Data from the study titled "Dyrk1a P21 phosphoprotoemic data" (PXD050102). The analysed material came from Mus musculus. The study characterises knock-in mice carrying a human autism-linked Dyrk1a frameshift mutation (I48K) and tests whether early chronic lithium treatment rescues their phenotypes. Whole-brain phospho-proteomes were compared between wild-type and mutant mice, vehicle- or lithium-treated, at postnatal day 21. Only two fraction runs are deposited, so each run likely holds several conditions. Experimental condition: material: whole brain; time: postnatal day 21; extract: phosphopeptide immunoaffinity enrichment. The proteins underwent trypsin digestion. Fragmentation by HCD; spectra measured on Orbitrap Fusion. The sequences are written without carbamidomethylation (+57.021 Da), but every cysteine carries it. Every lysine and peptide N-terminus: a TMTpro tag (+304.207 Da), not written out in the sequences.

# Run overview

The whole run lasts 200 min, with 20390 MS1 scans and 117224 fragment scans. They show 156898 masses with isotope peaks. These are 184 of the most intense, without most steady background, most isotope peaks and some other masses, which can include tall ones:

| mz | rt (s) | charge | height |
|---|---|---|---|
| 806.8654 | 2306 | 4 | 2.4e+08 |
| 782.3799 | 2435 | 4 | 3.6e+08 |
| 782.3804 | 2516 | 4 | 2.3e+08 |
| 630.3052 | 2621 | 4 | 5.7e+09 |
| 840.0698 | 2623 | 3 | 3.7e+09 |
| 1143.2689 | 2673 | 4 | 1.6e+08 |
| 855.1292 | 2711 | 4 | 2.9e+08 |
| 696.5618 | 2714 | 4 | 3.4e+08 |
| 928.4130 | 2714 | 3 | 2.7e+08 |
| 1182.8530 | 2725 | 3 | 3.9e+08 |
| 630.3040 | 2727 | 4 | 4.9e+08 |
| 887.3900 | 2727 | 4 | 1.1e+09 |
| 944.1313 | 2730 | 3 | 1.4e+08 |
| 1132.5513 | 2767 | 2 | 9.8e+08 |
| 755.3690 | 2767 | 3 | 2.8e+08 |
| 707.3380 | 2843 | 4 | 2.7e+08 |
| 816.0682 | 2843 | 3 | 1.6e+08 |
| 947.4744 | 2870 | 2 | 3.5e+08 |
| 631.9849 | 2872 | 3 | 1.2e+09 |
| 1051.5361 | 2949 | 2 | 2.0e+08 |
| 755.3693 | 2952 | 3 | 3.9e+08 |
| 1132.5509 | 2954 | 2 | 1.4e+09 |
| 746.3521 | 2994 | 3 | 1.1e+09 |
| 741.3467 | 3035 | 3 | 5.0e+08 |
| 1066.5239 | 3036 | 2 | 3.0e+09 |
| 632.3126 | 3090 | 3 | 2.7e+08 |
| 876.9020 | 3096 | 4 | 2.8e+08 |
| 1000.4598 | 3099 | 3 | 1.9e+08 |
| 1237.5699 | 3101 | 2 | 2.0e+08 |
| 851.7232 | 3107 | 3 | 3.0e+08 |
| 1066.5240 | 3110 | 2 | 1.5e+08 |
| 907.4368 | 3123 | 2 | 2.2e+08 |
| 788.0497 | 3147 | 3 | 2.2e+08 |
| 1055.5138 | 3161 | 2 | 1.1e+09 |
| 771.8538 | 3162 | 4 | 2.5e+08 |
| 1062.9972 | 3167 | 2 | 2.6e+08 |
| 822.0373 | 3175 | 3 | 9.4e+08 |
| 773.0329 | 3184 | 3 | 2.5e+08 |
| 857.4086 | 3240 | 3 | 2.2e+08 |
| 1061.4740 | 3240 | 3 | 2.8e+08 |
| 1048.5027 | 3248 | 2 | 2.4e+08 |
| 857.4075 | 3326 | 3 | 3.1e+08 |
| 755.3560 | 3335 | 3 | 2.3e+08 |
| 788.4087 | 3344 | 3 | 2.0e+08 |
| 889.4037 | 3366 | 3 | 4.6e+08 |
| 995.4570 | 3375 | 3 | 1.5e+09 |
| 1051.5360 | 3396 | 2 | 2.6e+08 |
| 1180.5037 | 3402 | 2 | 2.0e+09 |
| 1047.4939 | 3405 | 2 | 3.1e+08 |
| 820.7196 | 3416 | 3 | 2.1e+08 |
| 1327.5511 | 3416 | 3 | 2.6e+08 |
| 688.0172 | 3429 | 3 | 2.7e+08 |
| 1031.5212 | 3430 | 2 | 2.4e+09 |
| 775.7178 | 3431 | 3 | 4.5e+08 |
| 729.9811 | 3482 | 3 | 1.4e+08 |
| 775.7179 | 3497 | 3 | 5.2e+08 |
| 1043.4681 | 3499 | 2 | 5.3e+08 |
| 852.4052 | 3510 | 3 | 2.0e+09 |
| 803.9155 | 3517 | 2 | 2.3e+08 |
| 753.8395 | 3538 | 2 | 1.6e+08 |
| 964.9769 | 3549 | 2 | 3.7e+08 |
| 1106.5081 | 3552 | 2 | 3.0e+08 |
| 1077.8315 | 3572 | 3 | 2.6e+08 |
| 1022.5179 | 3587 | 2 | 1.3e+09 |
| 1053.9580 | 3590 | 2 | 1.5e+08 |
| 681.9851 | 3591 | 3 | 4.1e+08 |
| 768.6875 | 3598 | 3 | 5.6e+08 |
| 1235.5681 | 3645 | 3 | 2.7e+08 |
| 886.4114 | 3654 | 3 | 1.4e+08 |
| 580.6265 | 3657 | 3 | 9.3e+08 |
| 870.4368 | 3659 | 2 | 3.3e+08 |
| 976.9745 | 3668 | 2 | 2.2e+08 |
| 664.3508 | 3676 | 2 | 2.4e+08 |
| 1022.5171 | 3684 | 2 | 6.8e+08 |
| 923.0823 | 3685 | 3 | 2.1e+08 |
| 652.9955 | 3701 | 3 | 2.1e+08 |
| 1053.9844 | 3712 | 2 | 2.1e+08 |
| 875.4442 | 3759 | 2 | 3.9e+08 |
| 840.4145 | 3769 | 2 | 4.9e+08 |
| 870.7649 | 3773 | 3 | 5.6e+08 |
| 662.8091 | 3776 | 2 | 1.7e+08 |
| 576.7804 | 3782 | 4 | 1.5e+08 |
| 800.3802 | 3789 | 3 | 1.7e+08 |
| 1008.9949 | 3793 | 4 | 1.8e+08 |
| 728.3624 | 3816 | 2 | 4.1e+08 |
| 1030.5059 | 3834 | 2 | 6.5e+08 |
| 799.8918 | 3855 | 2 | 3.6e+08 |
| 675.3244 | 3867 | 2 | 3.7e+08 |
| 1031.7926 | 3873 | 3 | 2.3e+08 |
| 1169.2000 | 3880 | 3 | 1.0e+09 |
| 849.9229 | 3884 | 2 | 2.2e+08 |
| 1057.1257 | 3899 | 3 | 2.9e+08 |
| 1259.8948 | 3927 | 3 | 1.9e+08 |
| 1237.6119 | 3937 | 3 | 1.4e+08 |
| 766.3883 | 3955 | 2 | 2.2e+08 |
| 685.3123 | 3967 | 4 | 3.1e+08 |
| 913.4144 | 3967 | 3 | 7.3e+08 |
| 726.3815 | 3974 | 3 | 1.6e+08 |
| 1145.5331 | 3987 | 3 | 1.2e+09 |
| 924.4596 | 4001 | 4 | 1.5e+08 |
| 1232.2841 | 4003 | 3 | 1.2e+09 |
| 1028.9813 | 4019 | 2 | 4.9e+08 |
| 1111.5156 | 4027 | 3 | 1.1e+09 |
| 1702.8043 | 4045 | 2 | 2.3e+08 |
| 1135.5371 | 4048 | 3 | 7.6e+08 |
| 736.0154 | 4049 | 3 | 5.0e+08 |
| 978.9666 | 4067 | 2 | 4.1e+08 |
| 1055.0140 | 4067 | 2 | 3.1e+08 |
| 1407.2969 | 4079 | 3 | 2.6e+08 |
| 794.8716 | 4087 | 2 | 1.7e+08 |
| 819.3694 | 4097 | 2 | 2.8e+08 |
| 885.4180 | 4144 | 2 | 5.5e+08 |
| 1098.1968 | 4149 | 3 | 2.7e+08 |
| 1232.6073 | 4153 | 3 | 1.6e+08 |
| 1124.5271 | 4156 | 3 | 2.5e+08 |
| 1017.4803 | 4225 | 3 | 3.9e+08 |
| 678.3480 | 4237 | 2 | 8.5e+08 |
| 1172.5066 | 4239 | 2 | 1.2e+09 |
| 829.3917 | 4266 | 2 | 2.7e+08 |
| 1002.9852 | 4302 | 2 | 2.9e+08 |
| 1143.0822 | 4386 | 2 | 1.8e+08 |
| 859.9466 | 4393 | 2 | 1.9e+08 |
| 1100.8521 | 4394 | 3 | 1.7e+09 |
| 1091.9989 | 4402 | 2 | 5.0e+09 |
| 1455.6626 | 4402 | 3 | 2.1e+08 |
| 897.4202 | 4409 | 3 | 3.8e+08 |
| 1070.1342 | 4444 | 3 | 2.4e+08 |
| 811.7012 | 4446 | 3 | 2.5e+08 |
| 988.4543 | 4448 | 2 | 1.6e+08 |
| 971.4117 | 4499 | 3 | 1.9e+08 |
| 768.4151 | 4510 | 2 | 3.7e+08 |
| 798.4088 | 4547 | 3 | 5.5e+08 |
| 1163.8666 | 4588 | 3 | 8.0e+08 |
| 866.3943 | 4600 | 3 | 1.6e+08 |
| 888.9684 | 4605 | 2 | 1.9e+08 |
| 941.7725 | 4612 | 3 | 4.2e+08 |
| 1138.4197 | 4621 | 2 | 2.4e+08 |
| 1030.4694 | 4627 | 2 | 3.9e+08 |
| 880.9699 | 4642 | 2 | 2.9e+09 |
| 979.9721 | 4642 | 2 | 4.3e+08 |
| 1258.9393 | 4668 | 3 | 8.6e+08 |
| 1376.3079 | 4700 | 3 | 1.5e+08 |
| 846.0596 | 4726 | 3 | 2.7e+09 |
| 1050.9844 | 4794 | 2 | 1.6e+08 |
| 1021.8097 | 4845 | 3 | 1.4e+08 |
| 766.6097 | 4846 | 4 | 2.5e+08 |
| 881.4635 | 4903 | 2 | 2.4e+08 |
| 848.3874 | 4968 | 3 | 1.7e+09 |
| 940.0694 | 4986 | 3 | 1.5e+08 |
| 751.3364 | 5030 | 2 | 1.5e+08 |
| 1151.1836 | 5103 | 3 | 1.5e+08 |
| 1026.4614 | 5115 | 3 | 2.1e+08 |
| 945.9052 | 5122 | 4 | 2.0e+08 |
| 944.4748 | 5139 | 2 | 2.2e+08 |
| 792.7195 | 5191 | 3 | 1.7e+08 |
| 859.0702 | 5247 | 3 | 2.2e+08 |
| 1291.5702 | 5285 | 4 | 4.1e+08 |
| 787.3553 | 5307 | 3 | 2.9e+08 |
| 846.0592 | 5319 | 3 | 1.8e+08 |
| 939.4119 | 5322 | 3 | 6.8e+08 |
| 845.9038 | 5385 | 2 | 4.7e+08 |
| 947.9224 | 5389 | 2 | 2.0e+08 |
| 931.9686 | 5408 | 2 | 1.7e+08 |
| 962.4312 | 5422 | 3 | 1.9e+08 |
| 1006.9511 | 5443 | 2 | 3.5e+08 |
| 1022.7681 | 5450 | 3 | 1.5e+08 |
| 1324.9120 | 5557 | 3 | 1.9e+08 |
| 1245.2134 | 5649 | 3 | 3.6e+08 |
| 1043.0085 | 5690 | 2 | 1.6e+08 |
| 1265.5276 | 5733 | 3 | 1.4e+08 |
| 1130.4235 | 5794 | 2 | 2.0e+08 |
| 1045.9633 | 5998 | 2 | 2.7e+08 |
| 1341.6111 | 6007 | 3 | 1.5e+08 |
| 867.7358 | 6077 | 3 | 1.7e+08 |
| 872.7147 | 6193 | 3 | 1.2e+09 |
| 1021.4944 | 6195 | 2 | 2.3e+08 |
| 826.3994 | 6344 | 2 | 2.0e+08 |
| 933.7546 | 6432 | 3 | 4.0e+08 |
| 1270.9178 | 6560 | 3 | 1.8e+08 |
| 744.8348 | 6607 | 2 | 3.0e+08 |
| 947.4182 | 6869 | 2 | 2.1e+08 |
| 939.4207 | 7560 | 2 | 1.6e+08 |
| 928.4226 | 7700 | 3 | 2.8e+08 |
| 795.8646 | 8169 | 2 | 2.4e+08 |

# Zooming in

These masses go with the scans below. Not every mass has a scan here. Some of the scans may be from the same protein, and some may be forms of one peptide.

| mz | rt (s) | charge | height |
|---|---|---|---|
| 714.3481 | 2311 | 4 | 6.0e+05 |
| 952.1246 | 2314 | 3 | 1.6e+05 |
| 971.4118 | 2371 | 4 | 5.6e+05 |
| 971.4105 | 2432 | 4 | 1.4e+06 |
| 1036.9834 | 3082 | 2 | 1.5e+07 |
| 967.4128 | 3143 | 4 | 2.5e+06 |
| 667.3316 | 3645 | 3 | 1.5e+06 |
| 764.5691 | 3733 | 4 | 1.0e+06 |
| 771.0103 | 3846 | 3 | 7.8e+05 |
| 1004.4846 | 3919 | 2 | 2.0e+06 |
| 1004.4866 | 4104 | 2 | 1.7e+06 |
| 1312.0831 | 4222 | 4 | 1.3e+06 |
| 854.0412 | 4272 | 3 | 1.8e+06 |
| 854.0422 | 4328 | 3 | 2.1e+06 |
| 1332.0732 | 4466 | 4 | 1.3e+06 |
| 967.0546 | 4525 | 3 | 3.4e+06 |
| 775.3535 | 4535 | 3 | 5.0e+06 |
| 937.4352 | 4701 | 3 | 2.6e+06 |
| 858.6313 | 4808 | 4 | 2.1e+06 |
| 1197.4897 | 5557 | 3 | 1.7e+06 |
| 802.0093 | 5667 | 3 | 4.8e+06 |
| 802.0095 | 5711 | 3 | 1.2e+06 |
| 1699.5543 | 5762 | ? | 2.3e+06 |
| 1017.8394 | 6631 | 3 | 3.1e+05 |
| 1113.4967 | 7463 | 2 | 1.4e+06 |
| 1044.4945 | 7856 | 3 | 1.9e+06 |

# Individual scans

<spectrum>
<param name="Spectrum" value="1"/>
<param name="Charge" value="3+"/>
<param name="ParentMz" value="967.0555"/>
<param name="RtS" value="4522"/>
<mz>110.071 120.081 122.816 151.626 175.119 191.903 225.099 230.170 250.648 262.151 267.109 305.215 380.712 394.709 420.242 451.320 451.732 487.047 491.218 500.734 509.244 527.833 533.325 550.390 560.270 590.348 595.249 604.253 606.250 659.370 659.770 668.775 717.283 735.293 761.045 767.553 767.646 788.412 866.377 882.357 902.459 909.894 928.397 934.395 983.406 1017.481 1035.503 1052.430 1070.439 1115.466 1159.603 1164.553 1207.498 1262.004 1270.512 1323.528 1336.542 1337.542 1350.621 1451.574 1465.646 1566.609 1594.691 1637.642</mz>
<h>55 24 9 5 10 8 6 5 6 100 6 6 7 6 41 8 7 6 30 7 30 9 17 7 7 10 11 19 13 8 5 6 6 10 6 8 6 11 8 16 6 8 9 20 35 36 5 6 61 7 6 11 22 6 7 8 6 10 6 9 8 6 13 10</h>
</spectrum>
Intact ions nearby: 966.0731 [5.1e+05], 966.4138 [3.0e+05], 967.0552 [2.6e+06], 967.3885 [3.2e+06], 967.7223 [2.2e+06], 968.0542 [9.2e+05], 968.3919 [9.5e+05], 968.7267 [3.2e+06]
Marked peaks:
  110.071 Imm-H
  120.081 Imm-F
  175.119 y1
  225.099 internal HS
  262.151 y2
  267.109 internal EH
  305.215 whole tag
  420.242 b1
  491.218 y4
  533.325 b2
  590.348 b3
  595.249 y10-H2O++
  604.253 y10++
  606.250 y5
  659.370 b4-H3PO4
  659.770 y11-H2O++
  668.775 y11++
  717.283 y6-H2O
  735.293 y6
  788.412 b5-H3PO4
  866.377 b13-H3PO4++
  882.357 y7
  902.459 b6-H3PO4
  909.894 b14-H3PO4++
  934.395 parent-H3PO4+++
  983.406 y8
  1017.481 b7-H3PO4
  1052.430 y9-H2O
  1070.439 y9
  1115.466 b7
  1164.553 b8-H3PO4
  1207.498 y10
  1262.004 b19++
  1270.512 b20-H3PO4++
  1336.542 y11
  1337.542 y11 isotope
  1350.621 b10-H3PO4
  1451.574 y12
  1465.646 b11-H3PO4
  1566.609 y13
  1594.691 b12-H3PO4
  1637.642 y14
Call: DIGS(ph)ENDFADDEHSTFEDNDSR
Confidence in the match: 0.99

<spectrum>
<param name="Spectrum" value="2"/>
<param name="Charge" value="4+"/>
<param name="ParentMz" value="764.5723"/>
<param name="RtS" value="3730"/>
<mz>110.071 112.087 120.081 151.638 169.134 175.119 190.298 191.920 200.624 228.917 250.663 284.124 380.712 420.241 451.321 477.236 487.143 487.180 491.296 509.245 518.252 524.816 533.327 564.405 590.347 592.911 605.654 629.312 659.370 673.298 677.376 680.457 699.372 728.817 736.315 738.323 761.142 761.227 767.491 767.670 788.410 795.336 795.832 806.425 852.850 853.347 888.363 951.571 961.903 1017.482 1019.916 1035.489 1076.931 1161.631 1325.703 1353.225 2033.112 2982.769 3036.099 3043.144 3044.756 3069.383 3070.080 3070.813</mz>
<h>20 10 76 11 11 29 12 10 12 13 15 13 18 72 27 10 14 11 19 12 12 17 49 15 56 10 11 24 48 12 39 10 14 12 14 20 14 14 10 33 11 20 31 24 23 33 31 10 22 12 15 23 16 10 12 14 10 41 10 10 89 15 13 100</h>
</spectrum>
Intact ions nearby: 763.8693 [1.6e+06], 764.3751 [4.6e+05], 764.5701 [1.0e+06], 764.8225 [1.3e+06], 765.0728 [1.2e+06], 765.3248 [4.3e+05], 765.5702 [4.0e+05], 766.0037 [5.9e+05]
Against scan 1, the neutral mass is about 156.12 Da heavier. The peaks in common include that scan's b1, b2, b3 and y1.
Marked peaks:
  110.071 Imm-H
  112.087 Imm-R-NH3
  120.081 Imm-F
  175.119 y1
  200.624 y3-H3PO4++
  420.241 b1
  533.327 b2
  590.347 b3
  629.312 y5-H3PO4
  659.370 b4-H2O
  673.298 y11-H3PO4++
  677.376 b4
  788.410 b5-H2O
  795.336 y13-H3PO4++
  795.832 y13-H3PO4++ isotope
  806.425 b5
  852.850 y14-H3PO4++
  853.347 y14-H3PO4++ isotope
  888.363 y15-H3PO4++
  961.903 y16-H3PO4++
  1017.482 b7-H2O
  1035.489 b7
Call: DIGSENDFADDEHSTFEDNDS(ph)RR
Confidence in the match: 0.98

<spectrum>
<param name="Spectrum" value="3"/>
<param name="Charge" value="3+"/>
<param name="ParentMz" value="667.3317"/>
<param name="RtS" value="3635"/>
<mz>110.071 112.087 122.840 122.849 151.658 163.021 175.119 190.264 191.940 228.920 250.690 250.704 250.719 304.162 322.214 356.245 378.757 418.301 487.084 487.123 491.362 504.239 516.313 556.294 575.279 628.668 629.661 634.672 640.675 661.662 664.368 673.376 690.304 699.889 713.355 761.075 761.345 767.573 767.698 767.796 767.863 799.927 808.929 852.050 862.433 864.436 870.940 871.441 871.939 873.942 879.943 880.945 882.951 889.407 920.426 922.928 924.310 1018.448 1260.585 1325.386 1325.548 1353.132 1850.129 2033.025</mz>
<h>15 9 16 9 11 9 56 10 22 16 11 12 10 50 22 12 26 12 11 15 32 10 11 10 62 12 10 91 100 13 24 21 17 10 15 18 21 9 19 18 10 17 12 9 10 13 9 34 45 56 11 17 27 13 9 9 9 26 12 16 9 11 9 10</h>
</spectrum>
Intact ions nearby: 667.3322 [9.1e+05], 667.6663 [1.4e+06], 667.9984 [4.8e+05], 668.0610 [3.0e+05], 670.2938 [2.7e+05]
Marked peaks:
  112.087 Imm-R-NH3
  175.119 y1
  304.162 y2
  322.214 b3-H3PO4++
  378.757 b4-H3PO4++
  418.301 b1
  504.239 y4
  556.294 b6++
  575.279 y5
  634.672 parent-H3PO4+++
  661.662 parent-NH3+++
  664.368 b9-H3PO4++
  690.304 y6
  699.889 b10-H3PO4++
  713.355 b9++
  761.345 y7
  799.927 b12-H3PO4++
  864.436 b13-H3PO4++
  889.407 y8
  1018.448 y9
Call: IRS(ph)LQEQADAAEER
Confidence in the match: 0.99

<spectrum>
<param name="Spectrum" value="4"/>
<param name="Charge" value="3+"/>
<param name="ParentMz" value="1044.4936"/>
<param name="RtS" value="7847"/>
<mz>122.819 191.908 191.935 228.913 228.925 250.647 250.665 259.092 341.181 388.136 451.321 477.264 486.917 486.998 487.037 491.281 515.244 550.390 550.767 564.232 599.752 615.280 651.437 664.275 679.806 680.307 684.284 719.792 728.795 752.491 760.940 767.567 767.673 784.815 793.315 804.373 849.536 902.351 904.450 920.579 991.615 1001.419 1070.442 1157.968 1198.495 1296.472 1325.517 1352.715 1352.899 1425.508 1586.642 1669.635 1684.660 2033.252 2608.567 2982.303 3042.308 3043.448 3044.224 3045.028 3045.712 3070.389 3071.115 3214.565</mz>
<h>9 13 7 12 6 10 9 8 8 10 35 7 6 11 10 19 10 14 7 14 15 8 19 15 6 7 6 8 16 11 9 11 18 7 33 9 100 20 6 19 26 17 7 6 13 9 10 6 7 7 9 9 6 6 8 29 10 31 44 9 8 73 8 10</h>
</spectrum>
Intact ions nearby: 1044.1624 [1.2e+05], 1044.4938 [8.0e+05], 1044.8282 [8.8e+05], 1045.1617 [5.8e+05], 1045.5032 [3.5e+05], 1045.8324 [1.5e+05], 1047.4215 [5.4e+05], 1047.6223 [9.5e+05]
Marked peaks:
  341.181 internal AAPT
  388.136 internal EEE
  451.321 y1
  477.264 b2
  550.390 y2
  651.437 y3
  752.491 y4
  804.373 b5-H3PO4
  849.536 y5
  902.351 b5
  920.579 y6
  991.615 y7
  1001.419 b6
  1070.442 b7-H3PO4
  1198.495 b9-H3PO4
  1296.472 b9
  1425.508 b10
Call: GDS(ph)EEVS(ph)GAEEEVATSVAAPTTVK
Confidence in the match: 0.99

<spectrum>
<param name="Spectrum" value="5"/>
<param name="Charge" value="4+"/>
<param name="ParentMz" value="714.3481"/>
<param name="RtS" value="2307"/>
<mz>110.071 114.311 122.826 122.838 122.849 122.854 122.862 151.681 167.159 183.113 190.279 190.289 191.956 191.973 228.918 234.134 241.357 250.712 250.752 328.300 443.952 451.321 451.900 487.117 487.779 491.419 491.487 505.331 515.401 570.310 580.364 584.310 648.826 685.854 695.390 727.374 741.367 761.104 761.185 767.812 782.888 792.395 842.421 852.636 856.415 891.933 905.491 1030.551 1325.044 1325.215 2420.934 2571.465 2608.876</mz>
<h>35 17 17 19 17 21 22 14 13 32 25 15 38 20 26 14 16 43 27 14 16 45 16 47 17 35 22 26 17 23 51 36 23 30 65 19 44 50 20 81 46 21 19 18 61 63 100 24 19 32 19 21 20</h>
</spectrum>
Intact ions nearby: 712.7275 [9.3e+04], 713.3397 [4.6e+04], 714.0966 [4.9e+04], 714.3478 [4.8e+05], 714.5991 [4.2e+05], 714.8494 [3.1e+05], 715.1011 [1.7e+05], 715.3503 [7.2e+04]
Marked peaks:
  110.071 Imm-H
  451.321 y1
  451.900 b10+++
  487.779 y6-H3PO4++
  505.331 b2
  580.364 y2
  584.310 b8++
  648.826 b9++
  695.390 y3
  741.367 b11++
  782.888 b12-H2O++
  856.415 b13++
  891.933 b14++
  1030.551 b7
Call: VTHETSAHEGQTEAPS(ph)IDEK
Confidence in the match: 0.99

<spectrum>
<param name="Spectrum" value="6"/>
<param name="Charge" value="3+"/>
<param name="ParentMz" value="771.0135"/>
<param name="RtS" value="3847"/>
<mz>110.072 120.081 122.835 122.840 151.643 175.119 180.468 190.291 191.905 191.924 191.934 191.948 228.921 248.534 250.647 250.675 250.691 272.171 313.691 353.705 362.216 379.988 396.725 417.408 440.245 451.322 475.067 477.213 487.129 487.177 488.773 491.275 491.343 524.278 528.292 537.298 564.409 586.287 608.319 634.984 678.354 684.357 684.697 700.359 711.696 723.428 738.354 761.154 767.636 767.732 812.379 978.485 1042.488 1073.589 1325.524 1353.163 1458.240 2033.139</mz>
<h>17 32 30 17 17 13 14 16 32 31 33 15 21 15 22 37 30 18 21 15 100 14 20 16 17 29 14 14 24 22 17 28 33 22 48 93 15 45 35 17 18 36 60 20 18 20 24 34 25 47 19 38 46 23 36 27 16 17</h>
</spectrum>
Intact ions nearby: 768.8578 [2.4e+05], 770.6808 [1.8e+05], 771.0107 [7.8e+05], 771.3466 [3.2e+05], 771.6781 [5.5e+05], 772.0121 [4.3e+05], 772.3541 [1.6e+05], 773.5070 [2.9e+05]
Marked peaks:
  120.081 Imm-F
  175.119 y1
  272.171 y2
  313.691 y5++
  353.705 y6-NH3++
  362.216 y6++
  396.725 y7-H3PO4++
  440.245 y8-H3PO4++
  488.773 y9-H3PO4++
  537.298 y10-H3PO4++
  586.287 y10++
  608.319 b3
  723.428 y6
  738.354 parent-H3PO4+++
  812.379 b5
  1042.488 b7-H3PO4
  1073.589 y10-H3PO4
Call: STDM(ox)GFT(ph)PPSS(ph)PPTRPR
Confidence in the match: 0.95

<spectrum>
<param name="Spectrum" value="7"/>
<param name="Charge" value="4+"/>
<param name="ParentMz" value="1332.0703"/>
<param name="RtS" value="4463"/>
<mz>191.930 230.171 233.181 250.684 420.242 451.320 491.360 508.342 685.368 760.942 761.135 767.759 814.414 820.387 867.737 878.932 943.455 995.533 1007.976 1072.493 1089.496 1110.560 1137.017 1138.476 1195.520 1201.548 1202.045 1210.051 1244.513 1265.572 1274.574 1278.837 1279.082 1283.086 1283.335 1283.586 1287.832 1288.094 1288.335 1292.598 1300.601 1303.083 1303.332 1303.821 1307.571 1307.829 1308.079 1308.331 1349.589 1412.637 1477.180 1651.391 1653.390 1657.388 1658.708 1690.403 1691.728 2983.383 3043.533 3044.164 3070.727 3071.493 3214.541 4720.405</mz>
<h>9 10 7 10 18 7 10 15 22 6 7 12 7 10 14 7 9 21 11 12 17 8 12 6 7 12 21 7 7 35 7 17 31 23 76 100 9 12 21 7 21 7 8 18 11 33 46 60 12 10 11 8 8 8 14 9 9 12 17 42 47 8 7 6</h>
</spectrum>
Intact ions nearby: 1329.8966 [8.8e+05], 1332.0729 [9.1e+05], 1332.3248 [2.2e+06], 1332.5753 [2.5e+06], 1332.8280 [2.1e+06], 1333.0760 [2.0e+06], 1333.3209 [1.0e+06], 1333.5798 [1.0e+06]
Marked peaks:
  420.242 b1
  451.320 y1
  508.342 y2
  685.368 b6++
  814.414 b8++
  820.387 y11++
  878.932 b9++
  943.455 b10++
  995.533 y6
  1007.976 b11++
  1072.493 b12++
  1089.496 y16-H3PO4++
  1110.560 y7
  1137.017 b13++
  1138.476 y16++
  1201.548 b14++
  1202.045 b14++ isotope
  1244.513 y18-H3PO4++
  1265.572 b15++
  1307.571 parent-H3PO4++++
  1307.829 parent-H3PO4++++ isotope
  1308.079 parent-H3PO4++++ 2nd isotope
  1308.331 parent-H3PO4++++ 3rd isotope
  1349.589 y20-H3PO4++
Call: DLCEKDEEEEEEEEQPIT(ph)EPNS(ph)EEEREDDAQCQGK
Confidence in the match: 0.99

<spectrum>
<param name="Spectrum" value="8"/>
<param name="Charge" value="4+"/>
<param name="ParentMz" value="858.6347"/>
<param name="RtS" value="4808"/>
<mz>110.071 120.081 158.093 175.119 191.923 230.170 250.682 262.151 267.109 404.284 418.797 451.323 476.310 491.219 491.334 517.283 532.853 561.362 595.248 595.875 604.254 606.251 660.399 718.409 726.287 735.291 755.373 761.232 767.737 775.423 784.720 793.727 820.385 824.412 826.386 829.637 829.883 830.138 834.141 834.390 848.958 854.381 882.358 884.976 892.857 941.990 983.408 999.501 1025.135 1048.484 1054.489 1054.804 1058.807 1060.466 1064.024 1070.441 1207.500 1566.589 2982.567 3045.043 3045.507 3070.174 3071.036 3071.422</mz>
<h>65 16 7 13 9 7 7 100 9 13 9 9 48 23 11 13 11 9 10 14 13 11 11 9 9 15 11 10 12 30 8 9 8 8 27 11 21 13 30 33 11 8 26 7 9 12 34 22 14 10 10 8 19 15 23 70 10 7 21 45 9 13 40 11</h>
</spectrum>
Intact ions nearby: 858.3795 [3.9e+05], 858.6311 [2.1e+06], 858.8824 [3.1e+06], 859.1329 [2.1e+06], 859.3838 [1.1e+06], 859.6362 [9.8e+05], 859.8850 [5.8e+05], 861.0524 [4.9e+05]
Compared with scan 1, this peptide measures about 532.37 Da heavier. The peaks in common include that scan's y5, y6, y7, y8, y9, y10, y10++ and y13.
Marked peaks:
  110.071 Imm-H
  120.081 Imm-F
  158.093 y1-NH3
  175.119 y1
  262.151 y2
  267.109 internal EH
  404.284 b1
  418.797 b2++
  476.310 b3++
  491.219 y4
  532.853 b4++
  561.362 b5++
  595.248 y10-H2O++
  595.875 b6-H3PO4++
  604.254 y10++
  606.251 y5
  660.399 b7-H3PO4++
  726.287 y12++
  735.291 y6
  775.423 b9-H3PO4++
  824.412 b9++
  834.141 parent-H3PO4++++
  834.390 parent-H3PO4++++ isotope
  848.958 b10-H3PO4++
  854.381 parent-NH3++++
  882.358 y7
  892.857 y15++
  941.990 b12-H3PO4++
  983.408 y8
  999.501 b13-H3PO4++
  1048.484 b13++
  1064.024 b14-H3PO4++
  1070.441 y9
  1207.500 y10
  1566.589 y13
Call: VKDIGS(ph)EN(deam)DFADDEHSTFEDNDSR
Confidence in the match: 0.90

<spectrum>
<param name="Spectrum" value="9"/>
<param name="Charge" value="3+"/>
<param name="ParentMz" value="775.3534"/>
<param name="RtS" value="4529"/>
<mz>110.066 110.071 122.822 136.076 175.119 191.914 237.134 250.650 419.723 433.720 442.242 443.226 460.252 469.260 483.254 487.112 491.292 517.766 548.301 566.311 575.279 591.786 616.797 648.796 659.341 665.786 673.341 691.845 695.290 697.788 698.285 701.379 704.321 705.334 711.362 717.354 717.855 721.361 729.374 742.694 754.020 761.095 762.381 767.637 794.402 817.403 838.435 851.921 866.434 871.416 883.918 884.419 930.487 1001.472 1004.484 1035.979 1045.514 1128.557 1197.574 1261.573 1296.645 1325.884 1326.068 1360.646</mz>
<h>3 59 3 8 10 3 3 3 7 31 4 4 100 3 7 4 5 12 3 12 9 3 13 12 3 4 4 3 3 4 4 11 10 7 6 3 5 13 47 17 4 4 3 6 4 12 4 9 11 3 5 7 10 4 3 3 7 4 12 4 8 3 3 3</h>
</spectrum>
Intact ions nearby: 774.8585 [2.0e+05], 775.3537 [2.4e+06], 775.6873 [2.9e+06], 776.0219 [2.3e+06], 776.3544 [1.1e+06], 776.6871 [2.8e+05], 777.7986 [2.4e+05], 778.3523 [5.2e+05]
Marked peaks:
  110.071 Imm-H
  136.076 Imm-Y
  175.119 y1
  237.134 internal HV
  433.720 b5++
  442.242 y4-H2O
  443.226 y4-NH3
  460.252 y4
  483.254 b6++
  517.766 b7-H3PO4++
  548.301 b3-H2O
  566.311 b3
  575.279 y5
  648.796 b9-H3PO4++
  697.788 b9++
  698.285 b9++ isotope
  701.379 a4
  704.321 y6
  705.334 b10-H3PO4++
  711.362 b4-H2O
  729.374 b4
  742.694 parent-H3PO4+++
  754.020 parent-CH4SO+++
  817.403 y7
  838.435 a5
  866.434 b5
  883.918 b13-H3PO4++
  884.419 b13-H3PO4++ isotope
  930.487 y8
  1045.514 y9
  1128.557 y10-CH4SO
  1261.573 y11-H3PO4
  1360.646 y12-H3PO4
Call: SSSYHVS(ph)M(ox)DLLEDPTSR
Confidence in the match: 0.99

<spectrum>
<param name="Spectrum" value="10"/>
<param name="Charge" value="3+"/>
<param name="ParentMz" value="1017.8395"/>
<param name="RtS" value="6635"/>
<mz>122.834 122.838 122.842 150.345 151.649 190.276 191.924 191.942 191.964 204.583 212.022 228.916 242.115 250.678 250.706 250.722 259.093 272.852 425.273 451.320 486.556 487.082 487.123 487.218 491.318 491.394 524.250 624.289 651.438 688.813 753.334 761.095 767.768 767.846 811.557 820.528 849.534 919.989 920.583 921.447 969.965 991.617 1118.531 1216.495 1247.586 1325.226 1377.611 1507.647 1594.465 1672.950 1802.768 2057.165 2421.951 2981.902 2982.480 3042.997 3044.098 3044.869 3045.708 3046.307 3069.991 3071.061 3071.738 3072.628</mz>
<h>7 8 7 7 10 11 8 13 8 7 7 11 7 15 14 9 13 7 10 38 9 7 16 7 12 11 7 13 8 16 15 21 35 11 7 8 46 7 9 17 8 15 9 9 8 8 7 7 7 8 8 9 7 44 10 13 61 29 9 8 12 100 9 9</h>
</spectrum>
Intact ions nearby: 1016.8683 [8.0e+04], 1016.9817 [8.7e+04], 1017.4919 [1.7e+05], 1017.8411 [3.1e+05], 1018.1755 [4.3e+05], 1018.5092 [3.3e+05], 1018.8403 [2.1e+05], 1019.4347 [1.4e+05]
Compared with scan 4, this peptide measures about 79.96 Da lighter. Shared peaks include scan 4's y1, y3, y5, y6 and y7. Shifted by that mass: that scan's b6 to 921.447, b9 to 1216.495.
Marked peaks:
  425.273 y5++
  451.320 y1
  651.438 y3
  849.534 y5
  920.583 y6
  921.447 b6
  991.617 y7
  1118.531 b9-H3PO4
  1216.495 b9
  1247.586 b10-H3PO4
Call: GDSEEVS(ph)GAEEEVATSVAAPTTVK
Confidence in the match: 0.90

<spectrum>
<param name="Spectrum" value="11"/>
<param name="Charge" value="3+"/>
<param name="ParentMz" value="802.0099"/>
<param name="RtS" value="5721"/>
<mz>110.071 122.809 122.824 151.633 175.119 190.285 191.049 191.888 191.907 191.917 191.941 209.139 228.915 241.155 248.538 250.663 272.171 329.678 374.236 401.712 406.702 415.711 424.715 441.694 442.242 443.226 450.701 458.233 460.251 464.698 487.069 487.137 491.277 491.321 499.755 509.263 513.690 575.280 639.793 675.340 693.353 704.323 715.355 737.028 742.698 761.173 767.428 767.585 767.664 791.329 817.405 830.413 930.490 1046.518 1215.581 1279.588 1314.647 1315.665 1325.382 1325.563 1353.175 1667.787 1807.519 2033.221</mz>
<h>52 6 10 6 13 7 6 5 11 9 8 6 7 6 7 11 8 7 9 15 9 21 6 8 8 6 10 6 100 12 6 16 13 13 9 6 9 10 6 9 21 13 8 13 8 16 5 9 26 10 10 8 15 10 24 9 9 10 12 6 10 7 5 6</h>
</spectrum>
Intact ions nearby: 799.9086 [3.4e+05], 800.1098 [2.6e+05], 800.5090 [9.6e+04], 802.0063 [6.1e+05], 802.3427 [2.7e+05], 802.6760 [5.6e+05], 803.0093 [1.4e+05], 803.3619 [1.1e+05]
Marked peaks:
  110.071 Imm-H
  175.119 y1
  442.242 y4-H2O
  443.226 y4-NH3
  460.251 y4
  464.698 b5-H3PO4++
  513.690 b5++
  575.280 y5
  704.323 y6
  791.329 b4-H3PO4
  817.405 y7
  930.490 y8
  1215.581 y11-CH4SO
  1279.588 y11
Call: S(ph)SSY(ph)HVSM(ox)DLLEDPTSR
Confidence in the match: 0.30
Other candidates: S(ph)SS(ph)YHVSM(ox)DLLEDPTSR (0.25); S(ph)S(ph)SYHVSM(ox)DLLEDPTSR (0.25); SSS(ph)Y(ph)HVSM(ox)DLLEDPTSR (0.05)

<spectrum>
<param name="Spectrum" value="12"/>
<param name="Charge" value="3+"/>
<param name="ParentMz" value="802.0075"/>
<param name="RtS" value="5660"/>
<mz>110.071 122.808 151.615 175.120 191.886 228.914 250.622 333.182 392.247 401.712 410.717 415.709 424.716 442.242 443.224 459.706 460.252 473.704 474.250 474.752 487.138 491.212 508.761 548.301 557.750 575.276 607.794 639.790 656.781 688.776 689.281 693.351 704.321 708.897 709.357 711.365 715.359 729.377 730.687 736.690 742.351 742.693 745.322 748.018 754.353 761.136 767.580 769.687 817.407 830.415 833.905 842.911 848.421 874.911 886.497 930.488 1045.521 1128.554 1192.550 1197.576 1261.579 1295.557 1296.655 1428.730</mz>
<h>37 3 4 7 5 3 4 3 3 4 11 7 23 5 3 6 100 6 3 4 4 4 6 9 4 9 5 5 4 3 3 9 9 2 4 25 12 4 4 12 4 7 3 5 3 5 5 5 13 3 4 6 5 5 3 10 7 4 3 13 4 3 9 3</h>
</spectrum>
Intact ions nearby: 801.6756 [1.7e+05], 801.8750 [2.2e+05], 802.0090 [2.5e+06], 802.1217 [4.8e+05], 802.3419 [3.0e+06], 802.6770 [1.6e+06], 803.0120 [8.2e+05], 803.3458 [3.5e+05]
Marked peaks:
  110.071 Imm-H
  175.120 y1
  392.247 b1
  424.716 b5-H3PO4++
  442.242 y4-H2O
  443.224 y4-NH3
  460.252 y4
  473.704 b5++
  474.250 b6-H3PO4++
  474.752 b6-H3PO4++ isotope
  548.301 b3-H3PO4
  557.750 b7-H3PO4++
  575.276 y5
  688.776 b9-H3PO4++
  689.281 b9-H3PO4++ isotope
  704.321 y6
  711.365 b4-H3PO4
  745.322 b10-H3PO4++
  817.407 y7
  848.421 b5-H3PO4
  930.488 y8
  1045.521 y9
  1128.554 y10-CH4SO
  1192.550 y10
  1261.579 y11-H3PO4
  1295.557 y11-CH4SO
Call: SSS(ph)YHVS(ph)M(ox)DLLEDPTSR
Confidence in the match: 0.50
Other candidates: SS(ph)SYHVS(ph)M(ox)DLLEDPTSR (0.45)

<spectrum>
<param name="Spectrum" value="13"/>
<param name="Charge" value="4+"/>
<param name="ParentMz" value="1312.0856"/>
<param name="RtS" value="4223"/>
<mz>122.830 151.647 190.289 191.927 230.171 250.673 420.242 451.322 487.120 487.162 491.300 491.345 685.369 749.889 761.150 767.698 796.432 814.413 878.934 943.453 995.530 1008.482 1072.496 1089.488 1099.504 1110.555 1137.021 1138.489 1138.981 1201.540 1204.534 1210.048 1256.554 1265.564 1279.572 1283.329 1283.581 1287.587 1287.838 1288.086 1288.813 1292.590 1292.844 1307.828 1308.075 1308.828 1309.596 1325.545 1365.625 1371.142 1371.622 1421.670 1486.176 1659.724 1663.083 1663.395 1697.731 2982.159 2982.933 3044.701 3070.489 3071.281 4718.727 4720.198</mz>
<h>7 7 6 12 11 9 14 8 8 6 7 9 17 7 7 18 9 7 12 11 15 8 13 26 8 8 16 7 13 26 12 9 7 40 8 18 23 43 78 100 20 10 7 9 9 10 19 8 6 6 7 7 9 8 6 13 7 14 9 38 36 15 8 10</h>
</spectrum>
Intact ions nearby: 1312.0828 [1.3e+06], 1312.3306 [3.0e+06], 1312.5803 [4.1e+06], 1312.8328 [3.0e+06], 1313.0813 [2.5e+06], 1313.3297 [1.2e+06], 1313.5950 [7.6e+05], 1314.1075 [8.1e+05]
Against scan 7, this peptide measures about 79.94 Da lighter. Recurring here: that scan's b12++, b13++, b14++, b15++, y1, y6, y7 and y16++.
Marked peaks:
  420.242 b1
  451.322 y1
  685.369 b6++
  749.889 b7++
  796.432 y4
  814.413 b8++
  878.934 b9++
  943.453 b10++
  995.530 y6
  1072.496 b12++
  1089.488 y16-H3PO4++
  1110.555 y7
  1137.021 b13++
  1138.489 y16++
  1138.981 y16++ isotope
  1201.540 b14++
  1204.534 y18-H3PO4++
  1256.554 b15-H2O++
  1265.564 b15++
  1287.587 parent-H3PO4++++
  1287.838 parent-H3PO4++++ isotope
  1288.086 parent-H3PO4++++ 2nd isotope
  1307.828 parent-NH3++++
  1308.075 parent-NH3++++ isotope
  1309.596 y20-H3PO4++
Call: DLCEKDEEEEEEEEQPITEPNS(ph)EEEREDDAQCQGK
Confidence in the match: 0.90

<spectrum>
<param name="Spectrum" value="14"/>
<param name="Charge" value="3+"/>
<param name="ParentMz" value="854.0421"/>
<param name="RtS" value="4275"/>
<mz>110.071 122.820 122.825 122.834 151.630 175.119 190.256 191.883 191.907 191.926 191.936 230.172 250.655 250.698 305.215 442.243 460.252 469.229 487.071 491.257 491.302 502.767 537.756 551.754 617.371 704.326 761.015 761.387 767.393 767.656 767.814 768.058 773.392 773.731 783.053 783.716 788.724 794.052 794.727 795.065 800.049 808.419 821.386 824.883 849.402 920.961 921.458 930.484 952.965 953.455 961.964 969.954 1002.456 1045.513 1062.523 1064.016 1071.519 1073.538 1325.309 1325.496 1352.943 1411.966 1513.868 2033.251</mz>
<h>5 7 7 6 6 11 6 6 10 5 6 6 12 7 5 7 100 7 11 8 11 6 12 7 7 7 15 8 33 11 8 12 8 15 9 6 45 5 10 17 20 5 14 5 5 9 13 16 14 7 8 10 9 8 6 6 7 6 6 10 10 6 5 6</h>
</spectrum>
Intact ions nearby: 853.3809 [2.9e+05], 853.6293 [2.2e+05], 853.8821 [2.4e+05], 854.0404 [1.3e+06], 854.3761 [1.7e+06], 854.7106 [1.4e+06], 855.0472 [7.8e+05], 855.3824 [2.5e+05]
Marked peaks:
  110.071 Imm-H
  175.119 y1
  305.215 whole tag
  442.243 y4-H2O
  460.252 y4
  502.767 b6-H3PO4++
  551.754 b6++
  617.371 b3-H3PO4
  704.326 y6
  821.386 parent-H3PO4+++
  930.484 y8
  1045.513 y9
Call: RSS(ph)SYHVS(ph)M(ox)DLLEDPTSR
Confidence in the match: 0.30
Other candidates: RS(ph)SSYHVS(ph)M(ox)DLLEDPTSR (0.30); RSSS(ph)YHVS(ph)M(ox)DLLEDPTSR (0.20); RSSSY(ph)HVS(ph)M(ox)DLLEDPTSR (0.10)

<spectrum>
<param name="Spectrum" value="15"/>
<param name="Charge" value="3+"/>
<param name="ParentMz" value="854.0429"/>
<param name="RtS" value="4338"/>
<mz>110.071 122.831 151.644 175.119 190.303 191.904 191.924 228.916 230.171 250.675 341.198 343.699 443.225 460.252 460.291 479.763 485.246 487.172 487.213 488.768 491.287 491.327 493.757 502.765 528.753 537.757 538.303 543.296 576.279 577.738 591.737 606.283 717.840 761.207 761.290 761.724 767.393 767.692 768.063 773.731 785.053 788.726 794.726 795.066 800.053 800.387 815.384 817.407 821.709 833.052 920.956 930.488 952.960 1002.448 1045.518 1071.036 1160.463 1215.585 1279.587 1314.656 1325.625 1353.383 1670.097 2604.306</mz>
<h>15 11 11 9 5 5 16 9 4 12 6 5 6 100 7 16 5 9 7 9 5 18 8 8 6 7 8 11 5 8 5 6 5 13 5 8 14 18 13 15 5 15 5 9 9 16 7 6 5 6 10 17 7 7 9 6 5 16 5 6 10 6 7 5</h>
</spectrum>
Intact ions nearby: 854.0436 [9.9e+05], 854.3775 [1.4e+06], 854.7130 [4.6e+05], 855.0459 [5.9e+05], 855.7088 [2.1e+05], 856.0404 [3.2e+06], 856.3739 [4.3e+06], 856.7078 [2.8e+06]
Marked peaks:
  110.071 Imm-H
  175.119 y1
  443.225 y4-NH3
  460.252 y4
  591.737 b6++
  800.387 y7-NH3
  817.407 y7
  930.488 y8
  1045.518 y9
  1215.585 y11-CH4SO
  1279.587 y11
  1314.656 y12-CH4SO
Call: RS(ph)SSY(ph)HVSM(ox)DLLEDPTSR
Confidence in the match: 0.25
Other candidates: RSSS(ph)Y(ph)HVSM(ox)DLLEDPTSR (0.20); RSS(ph)SY(ph)HVSM(ox)DLLEDPTSR (0.20); RS(ph)SS(ph)YHVSM(ox)DLLEDPTSR (0.10)

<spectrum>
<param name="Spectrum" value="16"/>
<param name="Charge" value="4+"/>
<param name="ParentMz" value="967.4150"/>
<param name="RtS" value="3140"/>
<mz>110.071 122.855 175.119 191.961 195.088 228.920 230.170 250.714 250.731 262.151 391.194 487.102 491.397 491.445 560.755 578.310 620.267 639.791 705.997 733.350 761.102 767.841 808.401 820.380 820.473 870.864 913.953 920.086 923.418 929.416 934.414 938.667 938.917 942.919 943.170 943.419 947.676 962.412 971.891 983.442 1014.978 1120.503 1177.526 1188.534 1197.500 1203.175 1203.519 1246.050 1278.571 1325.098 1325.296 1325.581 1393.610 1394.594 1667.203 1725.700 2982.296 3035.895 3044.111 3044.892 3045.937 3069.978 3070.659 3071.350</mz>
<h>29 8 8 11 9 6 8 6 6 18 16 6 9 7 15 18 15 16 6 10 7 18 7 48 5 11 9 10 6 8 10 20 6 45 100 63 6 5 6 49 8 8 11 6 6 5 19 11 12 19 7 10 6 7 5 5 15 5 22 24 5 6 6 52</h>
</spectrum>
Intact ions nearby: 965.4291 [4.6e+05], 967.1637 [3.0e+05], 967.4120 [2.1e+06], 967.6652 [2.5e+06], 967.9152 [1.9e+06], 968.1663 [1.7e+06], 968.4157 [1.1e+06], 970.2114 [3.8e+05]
Marked peaks:
  110.071 Imm-H
  175.119 y1
  195.088 internal GH
  262.151 y2
  391.194 y3
  560.755 y9++
  578.310 b3
  620.267 y5
  639.791 y11++
  733.350 y6
  808.401 b5
  820.380 y7
  870.864 y15++
  913.953 b12-H3PO4++
  942.919 parent-H3PO4++++
  943.170 parent-H3PO4++++ isotope
  943.419 parent-H3PO4++++ 2nd isotope
  971.891 y17++
  983.442 y8
  1014.978 b14-H3PO4++
  1120.503 y9
  1177.526 y10
  1188.534 b17-H3PO4++
  1246.050 b18-H3PO4++
  1278.571 y11
  1325.098 b20-H3PO4++
  1393.610 y12
  1394.594 y22-NH3++
Call: GTDTES(ph)SGEEKDSDSMEDTGHYSINDESR
Confidence in the match: 0.65
Other candidates: GTDTESS(ph)GEEKDSDSMEDTGHYSINDESR (0.30)

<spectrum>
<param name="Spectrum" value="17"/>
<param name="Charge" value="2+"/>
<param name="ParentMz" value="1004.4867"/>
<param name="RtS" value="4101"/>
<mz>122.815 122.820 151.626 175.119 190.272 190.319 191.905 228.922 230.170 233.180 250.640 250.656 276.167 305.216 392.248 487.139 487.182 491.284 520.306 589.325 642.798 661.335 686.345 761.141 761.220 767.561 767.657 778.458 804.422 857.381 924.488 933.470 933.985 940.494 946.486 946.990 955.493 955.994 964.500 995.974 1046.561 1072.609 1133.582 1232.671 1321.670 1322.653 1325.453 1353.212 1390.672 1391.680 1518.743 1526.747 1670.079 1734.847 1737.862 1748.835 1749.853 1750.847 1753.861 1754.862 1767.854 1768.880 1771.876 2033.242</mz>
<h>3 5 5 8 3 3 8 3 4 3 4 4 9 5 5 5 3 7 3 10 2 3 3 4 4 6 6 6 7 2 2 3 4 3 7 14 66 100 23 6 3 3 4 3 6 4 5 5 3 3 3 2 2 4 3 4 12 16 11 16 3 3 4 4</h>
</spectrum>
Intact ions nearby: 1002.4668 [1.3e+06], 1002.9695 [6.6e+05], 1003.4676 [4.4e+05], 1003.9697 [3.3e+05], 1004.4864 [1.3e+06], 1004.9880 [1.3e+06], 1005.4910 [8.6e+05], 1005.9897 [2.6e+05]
Marked peaks:
  175.119 y1
  276.167 y2
  305.216 whole tag
  392.248 b1
  520.306 b2
  661.335 y12++
  804.422 y7
  857.381 b5-H2O
  933.470 y8
  955.493 parent-H3PO4++
  955.994 parent-H3PO4++ isotope
  995.974 parent-NH3++
  1133.582 y10
  1321.670 y12
  1390.672 y13-H3PO4
  1391.680 y13-H3PO4 isotope
  1518.743 y14-H3PO4
Call: SQS(ph)STSLESQALETR
Confidence in the match: 0.80
Other candidates: SQSS(ph)TSLESQALETR (0.10); SQSST(ph)SLESQALETR (0.05)

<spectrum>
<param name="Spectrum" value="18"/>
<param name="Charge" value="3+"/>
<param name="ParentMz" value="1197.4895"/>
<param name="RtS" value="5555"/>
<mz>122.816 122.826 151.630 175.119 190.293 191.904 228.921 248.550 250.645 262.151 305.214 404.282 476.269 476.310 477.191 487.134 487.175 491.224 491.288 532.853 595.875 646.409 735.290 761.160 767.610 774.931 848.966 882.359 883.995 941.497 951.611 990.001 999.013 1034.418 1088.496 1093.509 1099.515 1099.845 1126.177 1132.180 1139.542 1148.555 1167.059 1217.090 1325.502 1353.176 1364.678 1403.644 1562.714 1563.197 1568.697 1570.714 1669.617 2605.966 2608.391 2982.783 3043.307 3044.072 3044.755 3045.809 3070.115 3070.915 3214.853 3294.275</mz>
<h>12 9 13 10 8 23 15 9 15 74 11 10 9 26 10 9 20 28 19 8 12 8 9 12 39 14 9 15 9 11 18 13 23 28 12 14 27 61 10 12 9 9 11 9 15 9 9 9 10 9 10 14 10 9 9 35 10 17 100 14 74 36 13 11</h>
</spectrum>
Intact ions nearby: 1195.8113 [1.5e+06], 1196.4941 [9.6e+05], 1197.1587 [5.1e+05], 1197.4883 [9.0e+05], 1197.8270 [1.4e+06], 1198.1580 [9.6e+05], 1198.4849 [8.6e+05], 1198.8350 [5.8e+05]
Relative to scan 8, the neutral mass is about 158.94 Da heavier. The peaks in common include that scan's b1, b3++, b4++, y1, y2, y4, y6 and y7.
Marked peaks:
  175.119 y1
  262.151 y2
  305.214 whole tag
  404.282 b1
  476.310 b3++
  491.224 y4
  532.853 b4++
  595.875 b6-H3PO4++
  735.290 y6
  774.931 b9-H3PO4++
  882.359 y7
  941.497 b12-H3PO4++
  951.611 b3
  999.013 b13-H3PO4++
Call: VKDIGS(ph)ENDFADDEHS(ph)T(ph)FEDNDSR
Confidence in the match: 0.95

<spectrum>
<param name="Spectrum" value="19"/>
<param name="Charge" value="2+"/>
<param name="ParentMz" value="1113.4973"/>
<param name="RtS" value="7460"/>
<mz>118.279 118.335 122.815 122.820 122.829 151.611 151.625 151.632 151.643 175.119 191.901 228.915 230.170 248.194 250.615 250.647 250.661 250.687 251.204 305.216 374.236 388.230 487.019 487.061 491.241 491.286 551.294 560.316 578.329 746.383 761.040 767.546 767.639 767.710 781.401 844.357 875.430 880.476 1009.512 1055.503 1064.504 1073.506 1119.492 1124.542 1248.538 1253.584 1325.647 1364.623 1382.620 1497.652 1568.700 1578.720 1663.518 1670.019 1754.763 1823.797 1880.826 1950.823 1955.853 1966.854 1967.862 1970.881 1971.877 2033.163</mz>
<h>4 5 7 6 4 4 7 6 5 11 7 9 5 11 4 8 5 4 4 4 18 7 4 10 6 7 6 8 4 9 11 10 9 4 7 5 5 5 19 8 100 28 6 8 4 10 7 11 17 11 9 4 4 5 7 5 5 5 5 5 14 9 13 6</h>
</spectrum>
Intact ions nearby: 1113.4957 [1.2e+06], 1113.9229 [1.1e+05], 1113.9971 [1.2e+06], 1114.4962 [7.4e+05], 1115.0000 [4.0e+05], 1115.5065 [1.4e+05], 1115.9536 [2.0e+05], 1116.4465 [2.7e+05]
Marked peaks:
  175.119 y1
  305.216 whole tag
  388.230 y4
  551.294 y5
  560.316 b2-H3PO4
  746.383 b4-H3PO4
  781.401 y7
  844.357 b4
  875.430 b5-H3PO4
  880.476 y8
  1009.512 y9
  1064.504 parent-H3PO4++
  1119.492 b7-H3PO4
  1124.542 y10
  1248.538 b8-H3PO4
  1253.584 y11
  1364.623 y12-H2O
  1382.620 y12
  1497.652 y13
  1568.700 y14
  1754.763 y15
Call: S(ph)WADEEDEVMVYGGVR
Confidence in the match: 0.99

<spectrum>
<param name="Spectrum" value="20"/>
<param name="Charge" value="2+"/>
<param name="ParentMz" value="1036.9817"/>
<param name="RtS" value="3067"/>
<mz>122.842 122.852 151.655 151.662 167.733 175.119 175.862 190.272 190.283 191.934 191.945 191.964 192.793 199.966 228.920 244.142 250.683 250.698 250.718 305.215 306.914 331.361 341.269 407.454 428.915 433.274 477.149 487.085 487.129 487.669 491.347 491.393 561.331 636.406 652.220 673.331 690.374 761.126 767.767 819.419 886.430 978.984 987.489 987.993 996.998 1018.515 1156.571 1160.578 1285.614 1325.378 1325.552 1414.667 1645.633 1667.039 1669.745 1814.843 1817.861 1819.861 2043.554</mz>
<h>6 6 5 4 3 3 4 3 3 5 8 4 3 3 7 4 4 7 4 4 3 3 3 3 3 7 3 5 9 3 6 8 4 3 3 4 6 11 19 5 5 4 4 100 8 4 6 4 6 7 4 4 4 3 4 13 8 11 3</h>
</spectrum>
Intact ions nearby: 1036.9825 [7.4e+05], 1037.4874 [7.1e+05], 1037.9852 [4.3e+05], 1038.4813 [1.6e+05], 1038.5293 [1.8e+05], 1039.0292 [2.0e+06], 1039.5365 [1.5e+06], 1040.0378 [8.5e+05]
Marked peaks:
  175.119 y1
  244.142 y2-H3PO4
  305.215 whole tag
  433.274 b1
  561.331 b2
  673.331 y7-H3PO4
  690.374 b3
  819.419 b4
  886.430 y10-H3PO4
  987.993 parent-H3PO4++
  1018.515 b6
  1156.571 y13-H3PO4
  1160.578 b8
  1414.667 y15-H3PO4
Call: QQEEAQAAAAAASAES(ph)R
Confidence in the match: 0.90
Other candidates: QQEEAQAAAAAAS(ph)AESR (0.10)

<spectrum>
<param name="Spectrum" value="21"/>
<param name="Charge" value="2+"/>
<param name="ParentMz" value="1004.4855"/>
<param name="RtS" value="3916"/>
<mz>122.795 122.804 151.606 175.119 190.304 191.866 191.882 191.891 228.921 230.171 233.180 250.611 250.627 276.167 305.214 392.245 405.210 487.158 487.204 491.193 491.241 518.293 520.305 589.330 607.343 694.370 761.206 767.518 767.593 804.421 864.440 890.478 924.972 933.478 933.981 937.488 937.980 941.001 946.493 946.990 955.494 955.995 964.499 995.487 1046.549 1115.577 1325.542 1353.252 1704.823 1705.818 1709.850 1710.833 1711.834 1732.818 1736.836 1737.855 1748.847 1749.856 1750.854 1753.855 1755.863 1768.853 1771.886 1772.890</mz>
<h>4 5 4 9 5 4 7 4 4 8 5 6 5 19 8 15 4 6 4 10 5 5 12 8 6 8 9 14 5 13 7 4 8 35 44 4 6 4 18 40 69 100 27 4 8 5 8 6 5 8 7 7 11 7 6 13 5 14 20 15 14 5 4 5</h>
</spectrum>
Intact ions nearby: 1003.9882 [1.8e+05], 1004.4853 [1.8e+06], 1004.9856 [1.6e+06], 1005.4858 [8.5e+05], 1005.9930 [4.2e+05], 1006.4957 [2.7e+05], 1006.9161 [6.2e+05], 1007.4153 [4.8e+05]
Marked peaks:
  175.119 y1
  276.167 y2
  305.214 whole tag
  392.245 b1
  405.210 y3
  518.293 y4
  520.305 b2
  589.330 y5
  607.343 b3
  694.370 b4
  804.421 y7
  864.440 b6-H3PO4
  955.494 parent-H3PO4++
  955.995 parent-H3PO4++ isotope
  1046.549 y9
  1115.577 y10-H3PO4
Call: SQSSTS(ph)LESQALETR
Confidence in the match: 0.80
Other candidates: SQSST(ph)SLESQALETR (0.15)

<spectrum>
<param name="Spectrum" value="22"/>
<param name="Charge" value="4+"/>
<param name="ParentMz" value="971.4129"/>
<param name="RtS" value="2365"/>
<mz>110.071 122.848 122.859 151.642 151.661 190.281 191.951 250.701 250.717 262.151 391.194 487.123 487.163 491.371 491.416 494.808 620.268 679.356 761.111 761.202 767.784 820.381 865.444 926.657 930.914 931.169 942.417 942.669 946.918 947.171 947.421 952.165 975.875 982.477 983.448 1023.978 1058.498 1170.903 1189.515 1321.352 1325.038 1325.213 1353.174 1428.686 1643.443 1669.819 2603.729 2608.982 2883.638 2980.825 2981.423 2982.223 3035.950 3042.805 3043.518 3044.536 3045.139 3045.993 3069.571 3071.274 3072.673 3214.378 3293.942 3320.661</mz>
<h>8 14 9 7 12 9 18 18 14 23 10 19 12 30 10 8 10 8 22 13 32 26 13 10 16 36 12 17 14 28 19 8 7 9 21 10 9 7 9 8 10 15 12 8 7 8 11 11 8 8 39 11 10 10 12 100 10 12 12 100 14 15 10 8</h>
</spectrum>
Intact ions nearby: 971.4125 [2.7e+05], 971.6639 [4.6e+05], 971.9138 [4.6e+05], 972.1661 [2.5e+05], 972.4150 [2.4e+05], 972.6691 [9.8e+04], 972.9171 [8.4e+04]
Marked peaks:
  110.071 Imm-H
  262.151 y2
  391.194 y3
  620.268 y5
  679.356 b4
  820.381 y7
  865.444 b11++
  946.918 parent-H3PO4++++
  947.171 parent-H3PO4++++ isotope
  947.421 parent-H3PO4++++ 2nd isotope
  982.477 b7
  983.448 y8
  1023.978 b14++
  1058.498 b15-H3PO4++
Call: GTDTESSGEEKDSDS(ph)M(ox)EDTGHYSINDESR
Confidence in the match: 0.50
Other candidates: GTDTESSGEEKDS(ph)DSM(ox)EDTGHYSINDESR (0.20); GTDTESSGEEKDSDSM(ox)EDT(ph)GHYSINDESR (0.15)

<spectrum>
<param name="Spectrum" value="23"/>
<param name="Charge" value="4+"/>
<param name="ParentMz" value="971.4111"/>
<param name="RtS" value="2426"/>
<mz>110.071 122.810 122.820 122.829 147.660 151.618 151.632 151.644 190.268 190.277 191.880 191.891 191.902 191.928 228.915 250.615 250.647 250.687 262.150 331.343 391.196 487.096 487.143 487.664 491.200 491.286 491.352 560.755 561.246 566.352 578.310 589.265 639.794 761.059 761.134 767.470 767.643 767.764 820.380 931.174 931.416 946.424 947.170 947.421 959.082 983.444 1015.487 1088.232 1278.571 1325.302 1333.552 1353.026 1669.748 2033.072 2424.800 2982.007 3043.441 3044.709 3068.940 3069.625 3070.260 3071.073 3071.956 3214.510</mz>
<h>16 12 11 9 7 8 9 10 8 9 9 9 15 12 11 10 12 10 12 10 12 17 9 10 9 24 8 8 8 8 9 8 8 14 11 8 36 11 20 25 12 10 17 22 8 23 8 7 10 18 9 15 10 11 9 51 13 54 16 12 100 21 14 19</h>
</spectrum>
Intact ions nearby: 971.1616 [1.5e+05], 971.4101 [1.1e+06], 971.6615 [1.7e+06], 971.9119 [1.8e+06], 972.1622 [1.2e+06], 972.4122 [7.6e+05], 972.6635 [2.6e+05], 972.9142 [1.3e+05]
Marked peaks:
  110.071 Imm-H
  262.150 y2
  391.196 y3
  560.755 y9++
  578.310 b3
  589.265 y10++
  639.794 y11++
  820.380 y7
  983.444 y8
  1278.571 y11
Call: GTDT(ph)ESSGEEKDSDSM(ox)EDTGHYSINDESR
Confidence in the match: 0.40
Other candidates: GTDTES(ph)SGEEKDSDSM(ox)EDTGHYSINDESR (0.25); GTDTESS(ph)GEEKDSDSM(ox)EDTGHYSINDESR (0.15); GTDTESSGEEKDS(ph)DSM(ox)EDTGHYSINDESR (0.05)

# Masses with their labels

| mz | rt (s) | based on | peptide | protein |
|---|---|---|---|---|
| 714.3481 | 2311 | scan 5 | VTHETSAHEGQTEAPS(ph)IDEK | Uchl3 (or a close relative) |
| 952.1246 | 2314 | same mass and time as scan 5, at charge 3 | VTHETSAHEGQTEAPS(ph)IDEK | Uchl3 (or a close relative) |
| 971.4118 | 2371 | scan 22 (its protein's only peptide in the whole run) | GTDTESSGEEKDSDS(ph)M(ox)EDTGHYSINDESR (only a guess) | Dcaf8, if the peptide is right (rests on one peptide) |
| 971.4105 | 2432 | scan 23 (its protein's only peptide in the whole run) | GTDT(ph)ESSGEEKDSDSM(ox)EDTGHYSINDESR (site uncertain) | Dcaf8 (rests on one peptide) |
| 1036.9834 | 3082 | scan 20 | QQEEAQAAAAAASAES(ph)R (site uncertain) | Scn2a |
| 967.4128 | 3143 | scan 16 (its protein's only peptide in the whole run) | GTDTES(ph)SGEEKDSDSMEDTGHYSINDESR (site uncertain) | Dcaf8 (rests on one peptide) |
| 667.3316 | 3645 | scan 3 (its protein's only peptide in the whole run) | IRS(ph)LQEQADAAEER | Tpm1 (rests on one peptide) |
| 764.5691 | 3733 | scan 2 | DIGSENDFADDEHSTFEDNDS(ph)RR | Scn2a |
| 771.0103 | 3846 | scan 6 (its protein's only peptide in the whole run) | STDM(ox)GFT(ph)PPSS(ph)PPTRPR | Kif21b (rests on one peptide) |
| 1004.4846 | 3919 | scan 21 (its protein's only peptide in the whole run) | SQSSTS(ph)LESQALETR (site uncertain) | Sh3bp5 (rests on one peptide) |
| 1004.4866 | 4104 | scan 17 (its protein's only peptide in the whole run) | SQS(ph)STSLESQALETR (site uncertain) | Sh3bp5 (rests on one peptide) |
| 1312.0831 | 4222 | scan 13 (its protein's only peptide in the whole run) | DLCEKDEEEEEEEEQPITEPNS(ph)EEEREDDAQCQGK | Fhod3 (rests on one peptide) |
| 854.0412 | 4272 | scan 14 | RSS(ph)SYHVS(ph)M(ox)DLLEDPTSR (site uncertain) | Scn2a |
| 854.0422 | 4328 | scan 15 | RS(ph)SSY(ph)HVSM(ox)DLLEDPTSR (only a guess) | Scn2a, if the peptide is right |
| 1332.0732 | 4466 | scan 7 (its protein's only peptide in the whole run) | DLCEKDEEEEEEEEQPIT(ph)EPNS(ph)EEEREDDAQCQGK | Fhod3 (rests on one peptide) |
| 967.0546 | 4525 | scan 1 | DIGS(ph)ENDFADDEHSTFEDNDSR | Scn2a |
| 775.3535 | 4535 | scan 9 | SSSYHVS(ph)M(ox)DLLEDPTSR | Scn2a |
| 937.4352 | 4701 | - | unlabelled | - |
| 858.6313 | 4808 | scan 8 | VKDIGS(ph)EN(deam)DFADDEHSTFEDNDSR | Scn2a |
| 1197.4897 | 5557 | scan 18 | VKDIGS(ph)ENDFADDEHS(ph)T(ph)FEDNDSR | Scn2a |
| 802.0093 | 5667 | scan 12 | SSS(ph)YHVS(ph)M(ox)DLLEDPTSR (site uncertain) | Scn2a |
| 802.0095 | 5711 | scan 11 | S(ph)SSY(ph)HVSM(ox)DLLEDPTSR (site uncertain) | Scn2a |
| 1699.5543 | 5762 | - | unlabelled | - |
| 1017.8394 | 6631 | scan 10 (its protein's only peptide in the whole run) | GDSEEVS(ph)GAEEEVATSVAAPTTVK | Sall2 (rests on one peptide) |
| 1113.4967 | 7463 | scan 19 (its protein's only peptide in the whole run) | S(ph)WADEEDEVMVYGGVR | Dapk1 (rests on one peptide) |
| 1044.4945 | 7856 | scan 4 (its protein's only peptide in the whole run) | GDS(ph)EEVS(ph)GAEEEVATSVAAPTTVK | Sall2 (rests on one peptide) |

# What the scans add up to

- Scans 1, 2, 8, 9, 11, 12, 14, 18 and 20: 6 peptides of Sodium channel protein type 2 subunit alpha (Scn2a, B1AWN6). These scans cover residues 456-472, 584-608 and 685-702 of its 2006 residues. Scan 15 may belong here too.